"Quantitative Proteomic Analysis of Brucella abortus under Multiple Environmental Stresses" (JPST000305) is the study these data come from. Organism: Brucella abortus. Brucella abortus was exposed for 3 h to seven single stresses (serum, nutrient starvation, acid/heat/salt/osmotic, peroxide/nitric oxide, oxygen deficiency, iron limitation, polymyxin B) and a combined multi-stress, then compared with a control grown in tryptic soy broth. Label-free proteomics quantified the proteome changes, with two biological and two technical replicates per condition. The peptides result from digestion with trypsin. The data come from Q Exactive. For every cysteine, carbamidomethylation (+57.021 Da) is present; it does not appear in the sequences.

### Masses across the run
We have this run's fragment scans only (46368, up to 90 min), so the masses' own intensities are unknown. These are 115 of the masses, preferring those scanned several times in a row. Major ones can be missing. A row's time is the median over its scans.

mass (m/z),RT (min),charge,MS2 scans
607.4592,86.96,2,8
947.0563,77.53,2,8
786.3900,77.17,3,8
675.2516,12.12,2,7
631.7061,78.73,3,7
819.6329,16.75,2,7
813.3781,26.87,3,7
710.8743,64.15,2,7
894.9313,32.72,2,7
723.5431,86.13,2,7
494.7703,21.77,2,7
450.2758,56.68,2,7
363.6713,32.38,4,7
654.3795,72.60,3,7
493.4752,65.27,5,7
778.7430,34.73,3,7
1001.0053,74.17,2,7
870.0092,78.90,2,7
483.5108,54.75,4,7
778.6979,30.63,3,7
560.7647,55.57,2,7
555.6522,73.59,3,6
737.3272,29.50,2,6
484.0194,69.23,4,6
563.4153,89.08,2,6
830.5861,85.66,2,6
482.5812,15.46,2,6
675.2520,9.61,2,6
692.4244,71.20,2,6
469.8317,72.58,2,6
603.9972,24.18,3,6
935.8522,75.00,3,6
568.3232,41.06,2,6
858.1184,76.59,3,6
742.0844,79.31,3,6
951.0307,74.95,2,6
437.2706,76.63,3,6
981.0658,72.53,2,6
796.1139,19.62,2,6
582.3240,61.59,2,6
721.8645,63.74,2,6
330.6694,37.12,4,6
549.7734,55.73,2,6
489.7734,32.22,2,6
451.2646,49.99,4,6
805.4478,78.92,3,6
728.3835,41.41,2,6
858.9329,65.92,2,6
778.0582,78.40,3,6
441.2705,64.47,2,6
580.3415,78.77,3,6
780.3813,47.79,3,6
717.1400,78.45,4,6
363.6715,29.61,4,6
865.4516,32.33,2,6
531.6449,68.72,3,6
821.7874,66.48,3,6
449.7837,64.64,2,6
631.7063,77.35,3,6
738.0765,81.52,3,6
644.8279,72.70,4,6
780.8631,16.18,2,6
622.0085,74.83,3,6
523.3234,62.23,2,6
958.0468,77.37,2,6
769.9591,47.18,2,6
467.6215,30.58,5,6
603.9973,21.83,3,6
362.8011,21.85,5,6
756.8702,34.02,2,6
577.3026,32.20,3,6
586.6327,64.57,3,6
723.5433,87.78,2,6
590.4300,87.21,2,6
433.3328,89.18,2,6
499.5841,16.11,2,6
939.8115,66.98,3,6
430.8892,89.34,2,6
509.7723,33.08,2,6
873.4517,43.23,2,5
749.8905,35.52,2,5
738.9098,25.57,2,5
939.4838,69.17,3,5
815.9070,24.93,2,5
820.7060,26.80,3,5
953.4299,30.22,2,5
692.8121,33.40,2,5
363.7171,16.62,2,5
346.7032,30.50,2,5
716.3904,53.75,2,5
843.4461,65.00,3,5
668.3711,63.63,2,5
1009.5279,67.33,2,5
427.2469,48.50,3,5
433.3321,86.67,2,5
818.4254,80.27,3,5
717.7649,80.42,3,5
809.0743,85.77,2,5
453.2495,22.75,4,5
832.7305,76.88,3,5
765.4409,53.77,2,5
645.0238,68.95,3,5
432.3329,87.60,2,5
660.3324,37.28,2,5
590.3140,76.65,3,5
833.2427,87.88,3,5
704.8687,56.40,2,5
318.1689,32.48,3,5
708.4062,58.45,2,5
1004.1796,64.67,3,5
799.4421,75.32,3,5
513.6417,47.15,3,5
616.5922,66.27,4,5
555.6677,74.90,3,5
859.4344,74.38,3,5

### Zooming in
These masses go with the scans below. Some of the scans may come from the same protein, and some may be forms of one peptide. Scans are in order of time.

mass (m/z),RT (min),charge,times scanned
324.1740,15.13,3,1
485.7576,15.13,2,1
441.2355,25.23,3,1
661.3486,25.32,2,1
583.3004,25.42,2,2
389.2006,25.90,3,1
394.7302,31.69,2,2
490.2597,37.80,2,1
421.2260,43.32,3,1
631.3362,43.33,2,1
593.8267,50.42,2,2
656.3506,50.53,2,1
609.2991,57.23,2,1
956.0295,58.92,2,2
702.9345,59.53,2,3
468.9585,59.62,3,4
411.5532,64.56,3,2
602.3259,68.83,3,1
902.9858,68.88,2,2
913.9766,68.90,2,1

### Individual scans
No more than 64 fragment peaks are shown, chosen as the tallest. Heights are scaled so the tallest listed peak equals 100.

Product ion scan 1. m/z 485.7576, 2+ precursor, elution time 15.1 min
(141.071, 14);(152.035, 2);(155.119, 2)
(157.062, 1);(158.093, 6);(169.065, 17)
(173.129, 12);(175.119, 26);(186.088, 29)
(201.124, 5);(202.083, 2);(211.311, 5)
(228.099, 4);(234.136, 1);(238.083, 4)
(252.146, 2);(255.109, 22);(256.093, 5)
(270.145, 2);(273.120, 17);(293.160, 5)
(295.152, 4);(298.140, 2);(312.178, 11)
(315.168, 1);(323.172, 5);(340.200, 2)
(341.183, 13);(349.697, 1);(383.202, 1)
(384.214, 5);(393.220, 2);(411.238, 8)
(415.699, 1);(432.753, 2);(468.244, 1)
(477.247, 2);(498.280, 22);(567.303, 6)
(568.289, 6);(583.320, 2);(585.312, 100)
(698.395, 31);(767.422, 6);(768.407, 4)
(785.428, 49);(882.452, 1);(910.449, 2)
Best match: ANSLSSVHR [secure]
Protein: Uncharacterized protein (BruAb1_1798, Q57B70)
What each peak is: y5 at 585.312, y7 at 785.428, y6 at 698.395, b2 at 186.088, y1 at 175.119, b3-H2O at 255.109, y4 at 498.280, b3 at 273.120, internal SL-CO at 173.129, y2 at 312.178, a2 at 158.093, y5-NH3 at 568.289, y5-H2O at 567.303, y7-H2O at 767.422, y7-H2O++ at 384.214, b3-NH3 at 256.093, y5++ at 293.160, internal SL at 201.124, y2-NH3 at 295.152, y7-NH3 at 768.407, internal NS at 202.083, y7++ at 393.220, parent-NH3++ at 477.247, y8-NH3 at 882.452, internal NSL at 315.168

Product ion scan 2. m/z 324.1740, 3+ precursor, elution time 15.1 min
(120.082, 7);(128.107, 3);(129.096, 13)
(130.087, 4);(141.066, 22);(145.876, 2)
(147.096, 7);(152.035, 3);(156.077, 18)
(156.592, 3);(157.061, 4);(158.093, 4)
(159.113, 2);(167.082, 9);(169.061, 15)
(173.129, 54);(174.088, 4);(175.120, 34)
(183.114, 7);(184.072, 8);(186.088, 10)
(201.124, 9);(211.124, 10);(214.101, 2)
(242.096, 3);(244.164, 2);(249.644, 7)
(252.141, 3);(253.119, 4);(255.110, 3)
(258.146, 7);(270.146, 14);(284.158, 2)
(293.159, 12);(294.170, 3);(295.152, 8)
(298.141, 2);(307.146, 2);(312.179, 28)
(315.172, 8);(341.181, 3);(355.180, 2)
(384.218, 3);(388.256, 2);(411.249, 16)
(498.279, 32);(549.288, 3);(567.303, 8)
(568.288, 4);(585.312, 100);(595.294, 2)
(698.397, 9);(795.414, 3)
The same neutral mass as scan 1, at another charge and at about the same time. Shared peaks include that scan's b2, y1, y2, y4, y5, y5++ and y6.
Best match: ANSLSSVHR [secure]
Protein: Uncharacterized protein (BruAb1_1798, Q57B70)
What each peak is: y5 at 585.312, internal SL-CO at 173.129, y1 at 175.120, y4 at 498.279, y2 at 312.179, y3 at 411.249, b2-NH3 at 169.061, y5++ at 293.159, b2 at 186.088, internal SL at 201.124, y6 at 698.397, y2-NH3 at 295.152, y5-H2O at 567.303, internal SL-H2O at 183.114, y4++ at 249.644, a2 at 158.093, y5-NH3 at 568.288, y2++ at 156.592, y2-H2O at 294.170, b3-H2O at 255.110, y5-H2O++ at 284.158

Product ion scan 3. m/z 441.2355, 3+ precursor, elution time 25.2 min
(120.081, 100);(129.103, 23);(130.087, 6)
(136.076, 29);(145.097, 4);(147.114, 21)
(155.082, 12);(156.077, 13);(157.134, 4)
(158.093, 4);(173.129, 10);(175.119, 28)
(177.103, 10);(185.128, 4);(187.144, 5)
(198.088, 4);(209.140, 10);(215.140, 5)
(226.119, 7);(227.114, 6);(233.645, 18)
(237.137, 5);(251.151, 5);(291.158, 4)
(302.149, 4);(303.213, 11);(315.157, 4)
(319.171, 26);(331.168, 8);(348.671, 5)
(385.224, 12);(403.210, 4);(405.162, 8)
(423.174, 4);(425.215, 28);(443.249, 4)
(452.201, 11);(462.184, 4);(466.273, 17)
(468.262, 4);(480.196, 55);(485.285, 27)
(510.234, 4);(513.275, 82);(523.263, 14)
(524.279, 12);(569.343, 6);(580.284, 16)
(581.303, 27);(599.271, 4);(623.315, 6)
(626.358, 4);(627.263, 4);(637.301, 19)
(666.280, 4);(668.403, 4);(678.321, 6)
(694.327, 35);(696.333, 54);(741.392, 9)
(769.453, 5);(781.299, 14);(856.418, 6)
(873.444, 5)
Best match: RLDGAIDDYKR [secure]
Protein: Uncharacterized protein (BruAb1_1798, Q57B70)
What each peak is: b5 at 513.275, y5 at 696.333, imm. Y at 136.076, b4-NH3 at 425.215, y1 at 175.119, a5 at 485.285, y4 at 581.303, y3++ at 233.645, y3 at 466.273, b3 at 385.224, y2 at 303.213, b7 at 741.392, y5-H2O at 678.321, b8 at 856.418, y5++ at 348.671, b6 at 626.358, y1-NH3 at 158.093, y4++ at 291.158, b9++ at 510.234
Likely co-fragmented peptide: HGGGGGGFGGGGFGSR, charge 3, m/z 440.87; its peaks: y3 at 319.171, b6 at 423.174, b7 at 480.196, y5 at 523.263, y6 at 580.284, b8 at 627.263, y8 at 694.327

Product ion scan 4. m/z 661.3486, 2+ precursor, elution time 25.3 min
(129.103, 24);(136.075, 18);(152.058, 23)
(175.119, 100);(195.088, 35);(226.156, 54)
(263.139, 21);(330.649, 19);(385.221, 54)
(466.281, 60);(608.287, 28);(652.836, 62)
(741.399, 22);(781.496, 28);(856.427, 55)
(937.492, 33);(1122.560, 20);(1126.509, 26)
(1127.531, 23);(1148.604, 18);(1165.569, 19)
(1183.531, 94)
Same neutral mass as scan 3, in a different charge state and at about the same time. Recurring here: scan 3's b3, b7, b8, y1 and y3.
Best match: RLDGAIDDYKR [secure]
Protein: Uncharacterized protein (BruAb1_1798, Q57B70)
What each peak is: y1 at 175.119, parent-NH3++ at 652.836, y3 at 466.281, b8 at 856.427, b3 at 385.221, y8 at 937.492, b7 at 741.399, y10 at 1165.569, imm. Y at 136.075

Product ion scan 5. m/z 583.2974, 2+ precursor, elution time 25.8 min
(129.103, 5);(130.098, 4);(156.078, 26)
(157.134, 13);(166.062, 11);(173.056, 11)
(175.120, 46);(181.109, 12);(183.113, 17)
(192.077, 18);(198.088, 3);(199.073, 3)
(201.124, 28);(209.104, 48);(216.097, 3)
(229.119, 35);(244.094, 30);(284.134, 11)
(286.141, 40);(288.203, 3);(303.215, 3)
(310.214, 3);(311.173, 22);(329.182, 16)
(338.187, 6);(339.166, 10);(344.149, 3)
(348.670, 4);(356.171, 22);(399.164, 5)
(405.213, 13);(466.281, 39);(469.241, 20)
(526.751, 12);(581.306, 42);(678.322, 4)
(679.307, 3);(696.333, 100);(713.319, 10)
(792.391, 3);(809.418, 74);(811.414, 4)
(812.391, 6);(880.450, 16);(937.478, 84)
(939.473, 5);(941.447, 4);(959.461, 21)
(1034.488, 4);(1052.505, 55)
Compared with scan 4, the neutral mass is about 156.10 Da lighter. Shared peaks include scan 4's y1, y3 and y8. Shifted by that mass: scan 4's b3 to 229.119 (b2 here).
Best match: LDGAIDDYKR [secure]
Protein: Uncharacterized protein (BruAb1_1798, Q57B70)
What each peak is: y5 at 696.333, y8 at 937.478, y6 at 809.418, y9 at 1052.505, y1 at 175.120, y4 at 581.306, b3 at 286.141, y3 at 466.281, b2 at 229.119, internal DGA at 244.094, a2 at 201.124, y8++ at 469.241, y7 at 880.450, y6++ at 405.213, y9++ at 526.751, internal DG at 173.056, b4-H2O at 339.166, y9-H2O at 1034.488, y5-H2O at 678.322, y5++ at 348.670, y5-NH3 at 679.307, y2 at 303.215, y6-NH3 at 792.391, internal IDD at 344.149

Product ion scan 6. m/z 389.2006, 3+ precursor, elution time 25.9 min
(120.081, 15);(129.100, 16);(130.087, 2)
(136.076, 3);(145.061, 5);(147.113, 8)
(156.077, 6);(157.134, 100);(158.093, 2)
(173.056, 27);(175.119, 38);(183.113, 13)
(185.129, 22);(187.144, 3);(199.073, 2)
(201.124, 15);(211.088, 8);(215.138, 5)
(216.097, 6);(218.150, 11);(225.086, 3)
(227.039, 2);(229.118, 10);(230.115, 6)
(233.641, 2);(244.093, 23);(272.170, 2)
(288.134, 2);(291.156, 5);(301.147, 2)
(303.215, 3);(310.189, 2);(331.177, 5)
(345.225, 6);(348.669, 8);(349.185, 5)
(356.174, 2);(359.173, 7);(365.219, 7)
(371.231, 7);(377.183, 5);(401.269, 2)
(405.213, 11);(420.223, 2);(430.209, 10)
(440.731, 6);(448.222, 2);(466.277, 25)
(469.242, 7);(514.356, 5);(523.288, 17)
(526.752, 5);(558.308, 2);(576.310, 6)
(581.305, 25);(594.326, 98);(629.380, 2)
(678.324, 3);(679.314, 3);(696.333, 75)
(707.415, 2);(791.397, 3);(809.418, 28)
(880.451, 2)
The same neutral mass as scan 5, in a different charge state and at about the same time. Recurring here: that scan's y4, y5, y5++, y6, y6++, y7, y8++ and y9++.
Best match: LDGAIDDYKR [secure]
Protein: Uncharacterized protein (BruAb1_1798, Q57B70)
What each peak is: y5 at 696.333, y1 at 175.119, y6 at 809.418, y4 at 581.305, y3 at 466.277, internal DGA at 244.093, a2 at 201.124, y6++ at 405.213, b2 at 229.118, y5++ at 348.669, y8++ at 469.242, y7++ at 440.731, y9++ at 526.752, y4++ at 291.156, y5-NH3 at 679.314, y5-H2O at 678.324, imm. Y at 136.076, y2 at 303.215, y6-H2O at 791.397, y1-NH3 at 158.093, y3++ at 233.641, y7 at 880.451

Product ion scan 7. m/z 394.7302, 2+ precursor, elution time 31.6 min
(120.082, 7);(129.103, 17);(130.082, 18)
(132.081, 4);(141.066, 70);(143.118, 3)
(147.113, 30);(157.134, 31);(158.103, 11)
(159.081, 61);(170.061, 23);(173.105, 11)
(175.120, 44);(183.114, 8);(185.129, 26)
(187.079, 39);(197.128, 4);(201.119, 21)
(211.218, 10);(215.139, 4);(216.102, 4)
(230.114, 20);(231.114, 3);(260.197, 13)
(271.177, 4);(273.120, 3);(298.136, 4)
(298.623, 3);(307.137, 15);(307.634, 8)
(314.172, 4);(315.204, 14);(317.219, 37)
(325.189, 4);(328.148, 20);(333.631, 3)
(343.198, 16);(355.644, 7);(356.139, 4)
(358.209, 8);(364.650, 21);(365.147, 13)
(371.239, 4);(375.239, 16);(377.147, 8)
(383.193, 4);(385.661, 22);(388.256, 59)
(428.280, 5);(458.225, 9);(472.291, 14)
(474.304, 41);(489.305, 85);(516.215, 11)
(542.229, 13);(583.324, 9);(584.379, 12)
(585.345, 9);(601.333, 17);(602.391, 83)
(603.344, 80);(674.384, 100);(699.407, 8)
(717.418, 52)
Best match: ADLTAGLK [secure]
Protein: Uncharacterized protein (BruAb1_1798, Q57B70)
What each peak is: y5 at 489.305, y6 at 602.391, y4 at 388.256, y7 at 717.418, y3 at 317.219, y1 at 147.113, internal TAG at 230.114, y1-H2O at 129.103, internal LTAG at 343.198, y2 at 260.197, y6-H2O at 584.379, y7-H2O at 699.407, b4-H2O at 383.193

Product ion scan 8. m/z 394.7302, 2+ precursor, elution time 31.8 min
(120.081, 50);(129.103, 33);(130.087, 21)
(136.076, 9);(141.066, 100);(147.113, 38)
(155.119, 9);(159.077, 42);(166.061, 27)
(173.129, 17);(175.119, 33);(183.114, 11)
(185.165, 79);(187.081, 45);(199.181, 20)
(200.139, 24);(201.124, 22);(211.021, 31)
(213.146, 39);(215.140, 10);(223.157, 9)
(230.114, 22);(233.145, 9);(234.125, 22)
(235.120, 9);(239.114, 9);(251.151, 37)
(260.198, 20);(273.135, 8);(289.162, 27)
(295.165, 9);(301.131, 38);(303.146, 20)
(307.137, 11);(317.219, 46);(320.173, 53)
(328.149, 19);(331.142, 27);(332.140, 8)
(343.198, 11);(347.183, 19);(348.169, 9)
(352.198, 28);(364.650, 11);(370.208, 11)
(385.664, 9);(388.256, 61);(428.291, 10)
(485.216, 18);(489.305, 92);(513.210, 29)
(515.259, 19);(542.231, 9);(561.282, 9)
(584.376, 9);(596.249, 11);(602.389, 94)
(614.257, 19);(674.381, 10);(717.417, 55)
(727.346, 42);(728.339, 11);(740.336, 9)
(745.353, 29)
Same precursor as scan 7 and at about the same time. Shared peaks include scan 7's y1, y2, y3, y4, y5, y6 and y7.
Best match: ADLTAGLK [secure]
Protein: Uncharacterized protein (BruAb1_1798, Q57B70)
What each peak is: y6 at 602.389, y5 at 489.305, y4 at 388.256, y7 at 717.417, y3 at 317.219, a2 at 159.077, y1 at 147.113, y1-H2O at 129.103, internal TAG at 230.114, y1-NH3 at 130.087, y2 at 260.198, internal LTAG at 343.198, y6-H2O at 584.376

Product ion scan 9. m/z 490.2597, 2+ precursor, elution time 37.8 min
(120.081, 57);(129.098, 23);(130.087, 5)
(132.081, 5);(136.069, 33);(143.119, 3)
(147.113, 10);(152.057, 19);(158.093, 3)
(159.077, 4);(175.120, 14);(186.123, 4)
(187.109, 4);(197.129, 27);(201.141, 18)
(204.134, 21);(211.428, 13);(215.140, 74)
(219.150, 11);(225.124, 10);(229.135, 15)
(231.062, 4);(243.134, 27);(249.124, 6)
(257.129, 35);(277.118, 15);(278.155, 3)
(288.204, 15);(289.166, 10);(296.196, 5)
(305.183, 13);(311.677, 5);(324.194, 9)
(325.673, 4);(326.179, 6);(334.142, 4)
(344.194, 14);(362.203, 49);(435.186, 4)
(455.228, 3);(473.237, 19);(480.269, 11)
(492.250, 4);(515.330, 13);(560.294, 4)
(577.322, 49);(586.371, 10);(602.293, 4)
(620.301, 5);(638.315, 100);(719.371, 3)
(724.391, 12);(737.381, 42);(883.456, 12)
Best match: ELVFEGTGK [secure]
Protein: Uncharacterized protein (BruAb1_1798, Q57B70)
What each peak is: y6 at 638.315, a2 at 215.140, imm. F at 120.081, y4 at 362.203, y7 at 737.381, b2 at 243.134, y2 at 204.134, y5-H2O at 473.237, internal FE at 277.118, y4-H2O at 344.194, y3 at 305.183, b2-H2O at 225.124, y1 at 147.113, b3-H2O at 324.194, internal FE-CO at 249.124, y1-NH3 at 130.087, y6-H2O at 620.301, y2-NH3 at 187.109, y2-H2O at 186.123, internal GT at 159.077, internal FEGT at 435.186, internal FEG at 334.142, y7-H2O at 719.371

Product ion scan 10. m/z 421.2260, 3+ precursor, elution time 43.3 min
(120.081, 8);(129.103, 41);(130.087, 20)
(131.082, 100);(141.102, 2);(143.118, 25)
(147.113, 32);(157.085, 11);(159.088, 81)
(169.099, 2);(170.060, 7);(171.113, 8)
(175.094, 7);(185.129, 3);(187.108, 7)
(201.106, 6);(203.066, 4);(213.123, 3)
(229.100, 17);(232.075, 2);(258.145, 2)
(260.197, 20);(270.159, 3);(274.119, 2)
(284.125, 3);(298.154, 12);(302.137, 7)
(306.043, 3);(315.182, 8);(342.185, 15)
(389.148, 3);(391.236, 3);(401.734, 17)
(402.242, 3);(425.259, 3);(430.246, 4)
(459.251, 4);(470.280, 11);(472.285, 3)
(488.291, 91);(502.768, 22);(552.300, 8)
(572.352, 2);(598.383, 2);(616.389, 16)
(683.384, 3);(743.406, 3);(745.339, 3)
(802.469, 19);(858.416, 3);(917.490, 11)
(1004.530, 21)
Best match: SAVSDWKPMLK [secure]
Protein: Uncharacterized protein (BruAb1_1798, Q57B70)
What each peak is: a2 at 131.082, y4 at 488.291, y1-H2O at 129.103, y1 at 147.113, internal AV-CO at 143.118, y8++ at 502.768, y8 at 1004.530, y1-NH3 at 130.087, y2 at 260.197, y6 at 802.469, y6++ at 401.734, internal PM at 229.100, y5 at 616.389, internal PML at 342.185, y4-H2O at 470.280, y7 at 917.490, internal AV at 171.113, internal WK at 315.182, y9++ at 552.300, internal VS at 187.108, internal VSD at 302.137, internal PM-CO at 201.106, y7++ at 459.251, internal SD at 203.066, internal VSD-H2O at 284.125, internal SDW at 389.148, y3 at 391.236, internal VS-H2O at 169.099, b3 at 258.145

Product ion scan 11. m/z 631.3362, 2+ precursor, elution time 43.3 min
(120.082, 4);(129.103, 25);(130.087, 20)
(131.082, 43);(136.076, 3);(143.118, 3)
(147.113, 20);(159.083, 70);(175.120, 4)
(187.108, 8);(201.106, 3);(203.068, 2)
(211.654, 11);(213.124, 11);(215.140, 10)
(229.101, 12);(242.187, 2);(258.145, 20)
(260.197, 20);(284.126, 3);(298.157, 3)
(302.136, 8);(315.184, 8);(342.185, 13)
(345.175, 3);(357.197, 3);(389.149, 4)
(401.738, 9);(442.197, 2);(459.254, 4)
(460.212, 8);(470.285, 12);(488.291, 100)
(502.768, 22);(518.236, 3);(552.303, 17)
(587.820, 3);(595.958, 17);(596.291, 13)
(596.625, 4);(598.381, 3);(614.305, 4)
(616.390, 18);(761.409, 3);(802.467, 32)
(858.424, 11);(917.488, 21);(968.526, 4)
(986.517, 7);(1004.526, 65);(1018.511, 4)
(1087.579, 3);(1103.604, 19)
Same neutral mass as scan 10, in a different charge state and at about the same time. Shared peaks include scan 10's y5, y6, y6++, y7, y7++, y8, y8++ and y9++.
Best match: SAVSDWKPMLK [secure]
Protein: Uncharacterized protein (BruAb1_1798, Q57B70)
What each peak is: y4 at 488.291, y8 at 1004.526, a2 at 131.082, y6 at 802.467, y1-H2O at 129.103, y8++ at 502.768, y7 at 917.488, y1 at 147.113, b3 at 258.145, y1-NH3 at 130.087, y2 at 260.197, y9 at 1103.604, y5 at 616.390, y9++ at 552.303, internal PML at 342.185, internal PM at 229.101, y4-H2O at 470.285, y6++ at 401.738, b5 at 460.212, internal VS at 187.108, internal WK at 315.184, internal VSD at 302.136, y8-H2O at 986.517, internal SDW at 389.149, y7++ at 459.254, b4 at 345.175, internal PM-CO at 201.106, y10++ at 587.820, internal VSD-H2O at 284.126, internal KPM at 357.197, b5-H2O at 442.197, internal SD at 203.068, y2-H2O at 242.187

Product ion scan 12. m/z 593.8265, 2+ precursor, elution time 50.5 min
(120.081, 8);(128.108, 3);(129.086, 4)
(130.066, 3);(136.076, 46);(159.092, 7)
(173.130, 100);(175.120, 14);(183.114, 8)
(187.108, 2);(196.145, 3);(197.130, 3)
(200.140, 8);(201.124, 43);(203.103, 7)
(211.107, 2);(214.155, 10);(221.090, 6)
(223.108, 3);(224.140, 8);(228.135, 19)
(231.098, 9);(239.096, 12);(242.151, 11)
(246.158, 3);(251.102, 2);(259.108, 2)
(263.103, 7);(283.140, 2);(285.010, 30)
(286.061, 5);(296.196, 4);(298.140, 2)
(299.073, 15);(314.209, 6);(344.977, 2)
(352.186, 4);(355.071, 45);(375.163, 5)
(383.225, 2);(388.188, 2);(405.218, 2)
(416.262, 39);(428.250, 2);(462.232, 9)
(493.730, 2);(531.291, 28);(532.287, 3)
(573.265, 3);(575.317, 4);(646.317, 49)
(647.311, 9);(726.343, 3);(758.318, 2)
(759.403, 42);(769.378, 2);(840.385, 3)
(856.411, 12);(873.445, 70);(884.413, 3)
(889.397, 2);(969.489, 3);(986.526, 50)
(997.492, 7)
Best match: SIINIDDGIAR [secure]
Protein: Uncharacterized protein (BruAb1_1798, Q57B70)
What each peak is: a2 at 173.130, y8 at 873.445, y9 at 986.526, y6 at 646.317, b2 at 201.124, y7 at 759.403, y4 at 416.262, y5 at 531.291, internal IN at 228.135, y1 at 175.120, y8-NH3 at 856.411, internal GIA at 242.151, internal IN-CO at 200.140, b2-H2O at 183.114, b3 at 314.209, b3-H2O at 296.196, y9-NH3 at 969.489, y2 at 246.158, b4 at 428.250

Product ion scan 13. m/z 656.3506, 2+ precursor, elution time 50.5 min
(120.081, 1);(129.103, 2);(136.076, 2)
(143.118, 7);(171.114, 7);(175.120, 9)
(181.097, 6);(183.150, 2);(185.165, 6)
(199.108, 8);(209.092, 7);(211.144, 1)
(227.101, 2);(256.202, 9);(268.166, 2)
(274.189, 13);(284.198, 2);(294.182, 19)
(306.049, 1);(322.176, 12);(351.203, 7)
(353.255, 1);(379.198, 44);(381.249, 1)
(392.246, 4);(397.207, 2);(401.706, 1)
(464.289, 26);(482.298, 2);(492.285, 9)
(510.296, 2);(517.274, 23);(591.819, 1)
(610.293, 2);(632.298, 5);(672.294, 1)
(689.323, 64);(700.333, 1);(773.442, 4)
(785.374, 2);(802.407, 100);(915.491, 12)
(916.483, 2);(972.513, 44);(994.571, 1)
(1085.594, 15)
Best match: EPLGILGDNEVR [secure]
Protein: Uncharacterized protein (BruAb1_1798, Q57B70)
What each peak is: y7 at 802.407, y6 at 689.323, b4-H2O at 379.198, y9 at 972.513, y4 at 517.274, y10 at 1085.594, y2 at 274.189, y8 at 915.491, b3-H2O at 322.176, b5-H2O at 492.285, y1 at 175.120, a2 at 199.108, internal LG at 171.114, internal LG-CO at 143.118, b2-H2O at 209.092, y5 at 632.298, a5 at 482.298, internal PL-CO at 183.150, internal PLG at 268.166, y7-NH3 at 785.374, b4 at 397.207, internal LGI at 284.198, b2 at 227.101, b5 at 510.296, internal PLGI at 381.249, y6-NH3 at 672.294, internal PL at 211.144, y11++ at 591.819, y7++ at 401.706

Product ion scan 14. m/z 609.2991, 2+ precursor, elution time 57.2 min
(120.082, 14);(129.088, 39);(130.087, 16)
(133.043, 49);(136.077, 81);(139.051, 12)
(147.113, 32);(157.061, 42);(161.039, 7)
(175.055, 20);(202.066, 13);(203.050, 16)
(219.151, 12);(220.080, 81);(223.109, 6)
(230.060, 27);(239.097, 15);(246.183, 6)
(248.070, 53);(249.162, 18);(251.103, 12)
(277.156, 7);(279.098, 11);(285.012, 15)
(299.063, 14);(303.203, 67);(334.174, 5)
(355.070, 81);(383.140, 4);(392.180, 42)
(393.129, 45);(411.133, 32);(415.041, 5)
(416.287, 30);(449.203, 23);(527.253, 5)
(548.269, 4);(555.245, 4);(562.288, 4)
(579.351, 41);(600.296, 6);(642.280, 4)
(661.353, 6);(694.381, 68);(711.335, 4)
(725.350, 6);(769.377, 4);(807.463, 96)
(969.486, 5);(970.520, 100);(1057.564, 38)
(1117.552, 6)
Best match: CSYLDYIGVK [secure]
Protein: Uncharacterized protein (BruAb1_1798, Q57B70)
What each peak is: y8 at 970.520, y7 at 807.463, imm. Y at 136.077, y6 at 694.381, y3 at 303.203, b2 at 248.070, a1 at 133.043, internal YLD at 392.180, y5 at 579.351, y9 at 1057.564, y1 at 147.113, b3 at 411.133, y4 at 416.287, b2-H2O at 230.060, internal DYIG at 449.203, internal YL-CO at 249.162, y1-NH3 at 130.087, internal SY at 251.103, internal DY at 279.098, internal YL at 277.156, internal SY-CO at 223.109, parent-H2O++ at 600.296, y2 at 246.183, internal YIG at 334.174, internal YLDY at 555.245, a3 at 383.140

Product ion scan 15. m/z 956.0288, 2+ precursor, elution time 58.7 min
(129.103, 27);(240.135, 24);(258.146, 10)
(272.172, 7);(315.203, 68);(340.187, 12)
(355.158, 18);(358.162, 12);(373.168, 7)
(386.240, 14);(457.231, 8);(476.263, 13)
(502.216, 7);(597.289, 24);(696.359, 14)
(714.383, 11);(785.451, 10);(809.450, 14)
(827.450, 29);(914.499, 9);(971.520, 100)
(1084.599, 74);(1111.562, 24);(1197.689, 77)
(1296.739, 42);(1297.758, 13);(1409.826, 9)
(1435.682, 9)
Best match: EKDELVILGEASQLAPAK [secure]
Protein: Uncharacterized protein (BruAb1_1798, Q57B70)
What each peak is: y10 at 971.520, y12 at 1197.689, y11 at 1084.599, y3 at 315.203, y13 at 1296.739, b7 at 827.450, y1-H2O at 129.103, b2-H2O at 240.135, b5-H2O at 597.289, b3-H2O at 355.158, b6-H2O at 696.359, b7-H2O at 809.450, y4 at 386.240, internal DEL at 358.162, y8 at 785.451, b2 at 258.146, y14 at 1409.826, y9 at 914.499, internal DELV at 457.231, b4 at 502.216, b3 at 373.168

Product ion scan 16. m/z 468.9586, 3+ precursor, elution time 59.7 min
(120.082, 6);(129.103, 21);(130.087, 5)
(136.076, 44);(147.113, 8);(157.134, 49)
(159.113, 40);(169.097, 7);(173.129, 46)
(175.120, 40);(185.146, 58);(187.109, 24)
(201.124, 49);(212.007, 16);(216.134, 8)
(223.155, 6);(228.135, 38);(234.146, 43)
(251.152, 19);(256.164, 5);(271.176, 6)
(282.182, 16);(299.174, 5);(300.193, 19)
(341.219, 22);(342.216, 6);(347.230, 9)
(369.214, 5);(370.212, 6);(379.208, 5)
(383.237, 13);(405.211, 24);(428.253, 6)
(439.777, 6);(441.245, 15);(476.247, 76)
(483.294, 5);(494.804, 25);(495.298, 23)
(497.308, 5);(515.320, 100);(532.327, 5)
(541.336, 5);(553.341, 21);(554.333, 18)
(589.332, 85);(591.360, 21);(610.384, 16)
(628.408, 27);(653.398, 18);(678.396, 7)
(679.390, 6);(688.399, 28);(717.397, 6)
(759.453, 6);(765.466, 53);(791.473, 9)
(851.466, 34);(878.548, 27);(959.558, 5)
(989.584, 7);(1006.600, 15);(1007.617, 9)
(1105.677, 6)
Best match: VSLVQIHLPALSK [secure]
Protein: Uncharacterized protein (BruAb1_1798, Q57B70)
What each peak is: y5 at 515.320, y7 at 765.466, y4-NH3++ at 201.124, y2 at 234.146, a2 at 159.113, internal VQ at 228.135, y8 at 878.548, y6 at 628.408, y9-H2O++ at 494.804, b2 at 187.109, y9-NH3++ at 495.298, internal LVQ at 341.219, y10++ at 553.341, y1-H2O at 129.103, b3 at 300.193, internal IH at 251.152, y12++ at 653.398, b3-H2O at 282.182, y9 at 1006.600, y7++ at 383.237, y3 at 347.230, y1 at 147.113, y2-H2O at 216.134, b2-H2O at 169.097, y9-NH3 at 989.584, b7-H2O at 759.453, y8++ at 439.777, internal SLVQ at 428.253, y10 at 1105.677, internal IH-CO at 223.155, y1-NH3 at 130.087, y5-H2O at 497.308, internal QIH at 379.208, internal PALS at 369.214

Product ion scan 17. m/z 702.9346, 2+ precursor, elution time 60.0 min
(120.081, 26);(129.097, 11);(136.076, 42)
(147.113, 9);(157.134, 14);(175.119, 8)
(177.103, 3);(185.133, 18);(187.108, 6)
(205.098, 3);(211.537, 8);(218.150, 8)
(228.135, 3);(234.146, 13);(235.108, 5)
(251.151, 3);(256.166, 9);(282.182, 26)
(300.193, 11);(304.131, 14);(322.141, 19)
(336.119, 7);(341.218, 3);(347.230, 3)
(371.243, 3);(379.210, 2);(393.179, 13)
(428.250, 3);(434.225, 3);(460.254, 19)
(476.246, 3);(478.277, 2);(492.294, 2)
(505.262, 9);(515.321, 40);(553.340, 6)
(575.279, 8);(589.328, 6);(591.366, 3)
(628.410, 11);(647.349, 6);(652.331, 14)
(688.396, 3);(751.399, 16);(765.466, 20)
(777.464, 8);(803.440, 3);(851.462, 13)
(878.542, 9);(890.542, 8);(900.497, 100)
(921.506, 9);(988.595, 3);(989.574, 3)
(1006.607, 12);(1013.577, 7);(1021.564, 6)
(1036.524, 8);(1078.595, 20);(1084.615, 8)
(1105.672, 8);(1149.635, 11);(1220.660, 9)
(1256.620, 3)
The same neutral mass as scan 16, in a different charge state and at about the same time. Recurring here: scan 16's y3, y5, y6, y7, y8, y9, y10 and y10++.
Best match: VSLVQIHLPALSK [secure]
Protein: Uncharacterized protein (BruAb1_1798, Q57B70)
What each peak is: y5 at 515.321, b3-H2O at 282.182, y7 at 765.466, y2 at 234.146, y9 at 1006.607, y6 at 628.410, b3 at 300.193, y8 at 878.542, y1 at 147.113, b7 at 777.464, b8 at 890.542, y10 at 1105.672, y10++ at 553.340, b2 at 187.108, internal LVQ at 341.218, y9-NH3 at 989.574, y9-H2O at 988.595, y3 at 347.230, internal SLVQ at 428.250, internal QIHL at 492.294, internal VQIH at 478.277, internal QIH at 379.210
Likely co-fragmented peptide: ALAAGGLYVLATER, charge 2, m/z 702.90; its peaks: y1 at 175.119, b3 at 256.166, y4 at 476.246, y5 at 589.328, y6 at 688.396, y7 at 851.462, y9 at 1021.564, y10 at 1078.595, y11 at 1149.635, y12 at 1220.660

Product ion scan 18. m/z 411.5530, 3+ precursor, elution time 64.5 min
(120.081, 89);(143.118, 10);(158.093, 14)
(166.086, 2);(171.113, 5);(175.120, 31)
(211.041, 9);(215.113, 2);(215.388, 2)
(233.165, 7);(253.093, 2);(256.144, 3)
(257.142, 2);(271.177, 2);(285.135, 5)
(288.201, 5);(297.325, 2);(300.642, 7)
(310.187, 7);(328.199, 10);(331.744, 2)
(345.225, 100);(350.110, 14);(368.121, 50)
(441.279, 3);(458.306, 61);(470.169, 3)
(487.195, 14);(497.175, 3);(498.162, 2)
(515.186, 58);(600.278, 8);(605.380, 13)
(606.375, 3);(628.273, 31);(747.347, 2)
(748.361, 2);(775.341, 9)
Best match: DDHFIFLGLR [secure]
Protein: Uncharacterized protein (BruAb1_1798, Q57B70)
What each peak is: y3 at 345.225, imm. F at 120.081, y4 at 458.306, b4 at 515.186, b3 at 368.121, b5 at 628.273, y1 at 175.120, b3-H2O at 350.110, y1-NH3 at 158.093, a4 at 487.195, y5 at 605.380, internal LG-CO at 143.118, y3-NH3 at 328.199, b6 at 775.341, a5 at 600.278, internal LG at 171.113, internal HF at 285.135, y2 at 288.201, y4-NH3 at 441.279, b4-H2O at 497.175, internal DH at 253.093, y2-NH3 at 271.177, internal HF-CO at 257.142, a6 at 747.347

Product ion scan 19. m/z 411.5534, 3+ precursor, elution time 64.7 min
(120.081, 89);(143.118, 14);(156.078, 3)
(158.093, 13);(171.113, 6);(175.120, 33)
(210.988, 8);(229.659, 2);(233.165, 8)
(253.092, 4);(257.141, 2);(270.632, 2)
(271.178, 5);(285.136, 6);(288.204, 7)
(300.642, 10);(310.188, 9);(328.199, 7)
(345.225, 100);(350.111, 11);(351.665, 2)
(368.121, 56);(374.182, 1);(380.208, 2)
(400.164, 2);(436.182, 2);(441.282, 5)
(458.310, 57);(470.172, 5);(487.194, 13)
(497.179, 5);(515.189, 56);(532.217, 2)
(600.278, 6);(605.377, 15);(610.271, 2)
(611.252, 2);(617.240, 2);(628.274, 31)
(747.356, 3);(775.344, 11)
Same precursor as scan 18 and at about the same time. The peaks in common include that scan's b4, b5, b6, y1, y2, y3, y4 and y5.
Best match: DDHFIFLGLR [secure]
Protein: Uncharacterized protein (BruAb1_1798, Q57B70)
What each peak is: y3 at 345.225, imm. F at 120.081, y4 at 458.310, b3 at 368.121, b4 at 515.189, y1 at 175.120, b5 at 628.274, y5 at 605.377, internal LG-CO at 143.118, a4 at 487.194, y1-NH3 at 158.093, b3-H2O at 350.111, b6 at 775.344, y3-NH3 at 328.199, y2 at 288.204, internal LG at 171.113, a5 at 600.278, internal HF at 285.136, b4-H2O at 497.179, y2-NH3 at 271.178, y4-NH3 at 441.282, internal DH at 253.092, internal HF-CO at 257.141, y4++ at 229.659, internal DHF at 400.164

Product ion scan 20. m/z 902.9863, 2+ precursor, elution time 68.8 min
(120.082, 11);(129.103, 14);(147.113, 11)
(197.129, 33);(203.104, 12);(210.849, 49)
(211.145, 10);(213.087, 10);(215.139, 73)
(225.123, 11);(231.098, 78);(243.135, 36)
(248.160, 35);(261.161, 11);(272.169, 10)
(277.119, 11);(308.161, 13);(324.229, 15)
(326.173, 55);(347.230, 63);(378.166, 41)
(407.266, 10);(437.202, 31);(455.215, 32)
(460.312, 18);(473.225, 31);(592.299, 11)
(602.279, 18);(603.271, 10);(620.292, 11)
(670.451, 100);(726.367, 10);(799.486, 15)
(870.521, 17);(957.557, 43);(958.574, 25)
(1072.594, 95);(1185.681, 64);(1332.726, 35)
Best match: EITEFLDSAEPLIVTK [secure]
Protein: Uncharacterized protein (BruAb1_1798, Q57B70)
What each peak is: y6 at 670.451, y10 at 1072.594, internal TE at 231.098, a2 at 215.139, y11 at 1185.681, y3 at 347.230, b3-H2O at 326.173, y9 at 957.557, internal TEF at 378.166, b2 at 243.135, y2 at 248.160, y12 at 1332.726, b4-H2O at 455.215, b4 at 473.225, b5-H2O at 602.279, y4 at 460.312, y8 at 870.521, y7 at 799.486, internal PLI at 324.229, y1-H2O at 129.103, internal TE-CO at 203.104, imm. F at 120.082, internal FL at 261.161, y1 at 147.113, internal EF at 277.119, b5 at 620.292, b2-H2O at 225.123, a5 at 592.299, internal PL at 211.145, internal TE-H2O at 213.087

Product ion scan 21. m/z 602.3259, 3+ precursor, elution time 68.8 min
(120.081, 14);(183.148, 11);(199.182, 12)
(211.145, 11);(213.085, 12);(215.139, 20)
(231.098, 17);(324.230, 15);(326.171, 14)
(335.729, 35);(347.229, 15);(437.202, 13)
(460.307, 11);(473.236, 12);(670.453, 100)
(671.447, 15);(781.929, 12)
The same neutral mass as scan 20, at another charge and at about the same time. Recurring here: scan 20's y3, y4 and y6.
Best match: EITEFLDSAEPLIVTK [probable]
Protein: Uncharacterized protein (BruAb1_1798, Q57B70)
What each peak is: y6 at 670.453, y6++ at 335.729, a2 at 215.139, internal TE at 231.098, internal PLI at 324.230, y3 at 347.229, b3-H2O at 326.171, imm. F at 120.081, y14++ at 781.929, internal TE-H2O at 213.085, y4 at 460.307, internal PL-CO at 183.148, internal PL at 211.145

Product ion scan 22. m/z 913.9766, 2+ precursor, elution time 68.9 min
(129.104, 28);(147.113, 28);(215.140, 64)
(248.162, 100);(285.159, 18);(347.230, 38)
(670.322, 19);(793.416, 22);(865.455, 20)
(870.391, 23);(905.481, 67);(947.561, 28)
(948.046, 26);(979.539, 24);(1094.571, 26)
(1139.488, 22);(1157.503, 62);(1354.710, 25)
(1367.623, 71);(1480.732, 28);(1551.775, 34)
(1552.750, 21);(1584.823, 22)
Compared with scan 20, this peptide measures about 21.98 Da heavier. The peaks in common include scan 20's y1, y2 and y3. Shifted by that mass: scan 20's y9 to 979.539, y10 to 1094.571, y12 to 1354.710.
Best match: EITEFLDSAEPLIVTK + a sodium ion in place of a proton (+21.982 Da) (site open) [probable]
Protein: Uncharacterized protein (BruAb1_1798, Q57B70)
What each peak is: y2 at 248.162, b12 at 1367.623, a2 at 215.140, b10 at 1157.503, y3 at 347.230, b13 at 1480.732, y1-H2O at 129.104, y1 at 147.113, y10 at 1094.571, y12 at 1354.710, y9 at 979.539, y14 at 1584.823, b10-H2O at 1139.488

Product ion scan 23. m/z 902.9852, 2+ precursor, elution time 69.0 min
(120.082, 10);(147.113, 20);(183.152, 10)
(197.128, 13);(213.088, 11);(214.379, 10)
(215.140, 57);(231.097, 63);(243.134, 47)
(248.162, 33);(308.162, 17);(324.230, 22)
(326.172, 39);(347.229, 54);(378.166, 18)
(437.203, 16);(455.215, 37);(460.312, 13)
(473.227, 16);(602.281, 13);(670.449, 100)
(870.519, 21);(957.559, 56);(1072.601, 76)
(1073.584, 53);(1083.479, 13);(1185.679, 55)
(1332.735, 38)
Same neutral mass as scan 21, at another charge and at about the same time. Shared peaks include scan 21's y3, y4 and y6.
Best match: EITEFLDSAEPLIVTK [secure]
Protein: Uncharacterized protein (BruAb1_1798, Q57B70)
What each peak is: y6 at 670.449, y10 at 1072.601, internal TE at 231.097, a2 at 215.140, y9 at 957.559, y11 at 1185.679, y3 at 347.229, b2 at 243.134, b3-H2O at 326.172, y12 at 1332.735, b4-H2O at 455.215, y2 at 248.162, internal PLI at 324.230, y8 at 870.519, y1 at 147.113, internal TEF at 378.166, b4 at 473.227, y4 at 460.312, b5-H2O at 602.281, internal TE-H2O at 213.088, imm. F at 120.082

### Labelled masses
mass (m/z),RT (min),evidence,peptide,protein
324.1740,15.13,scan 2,ANSLSSVHR,Uncharacterized protein (Q57B70)
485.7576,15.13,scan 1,ANSLSSVHR,Uncharacterized protein (Q57B70)
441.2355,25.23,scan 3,RLDGAIDDYKR,Uncharacterized protein (Q57B70)
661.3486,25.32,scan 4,RLDGAIDDYKR,Uncharacterized protein (Q57B70)
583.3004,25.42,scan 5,LDGAIDDYKR,Uncharacterized protein (Q57B70)
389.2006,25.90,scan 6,LDGAIDDYKR,Uncharacterized protein (Q57B70)
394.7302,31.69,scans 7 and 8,ADLTAGLK,Uncharacterized protein (Q57B70)
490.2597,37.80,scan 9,ELVFEGTGK,Uncharacterized protein (Q57B70)
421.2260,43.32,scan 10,SAVSDWKPMLK,Uncharacterized protein (Q57B70)
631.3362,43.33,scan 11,SAVSDWKPMLK,Uncharacterized protein (Q57B70)
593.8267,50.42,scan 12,SIINIDDGIAR,Uncharacterized protein (Q57B70)
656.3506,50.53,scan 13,EPLGILGDNEVR,Uncharacterized protein (Q57B70)
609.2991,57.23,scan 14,CSYLDYIGVK,Uncharacterized protein (Q57B70)
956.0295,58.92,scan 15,EKDELVILGEASQLAPAK,Uncharacterized protein (Q57B70)
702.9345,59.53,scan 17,VSLVQIHLPALSK,Uncharacterized protein (Q57B70)
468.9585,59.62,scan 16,VSLVQIHLPALSK,Uncharacterized protein (Q57B70)
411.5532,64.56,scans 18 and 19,DDHFIFLGLR,Uncharacterized protein (Q57B70)
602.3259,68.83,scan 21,EITEFLDSAEPLIVTK,Uncharacterized protein (Q57B70)
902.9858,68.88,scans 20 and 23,EITEFLDSAEPLIVTK,Uncharacterized protein (Q57B70)
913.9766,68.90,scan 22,"EITEFLDSAEPLIVTK, carrying a sodium ion in place of a proton (+21.982 Da) at an undetermined site",Uncharacterized protein (Q57B70)

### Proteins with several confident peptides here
- Scans 1, 2, 3, 4, 5, 6, 7, 8, 9, 10, 11, 12, 13, 14, 15, 16, 17, 18, 19, 20, 21, 22 and 23: 13 peptides of Uncharacterized protein (BruAb1_1798, Q57B70). These scans cover residues 72-82, 132-149, 154-166, 170-177, 185-206, 228-246, 255-266 and 280-314 of its 1600 residues.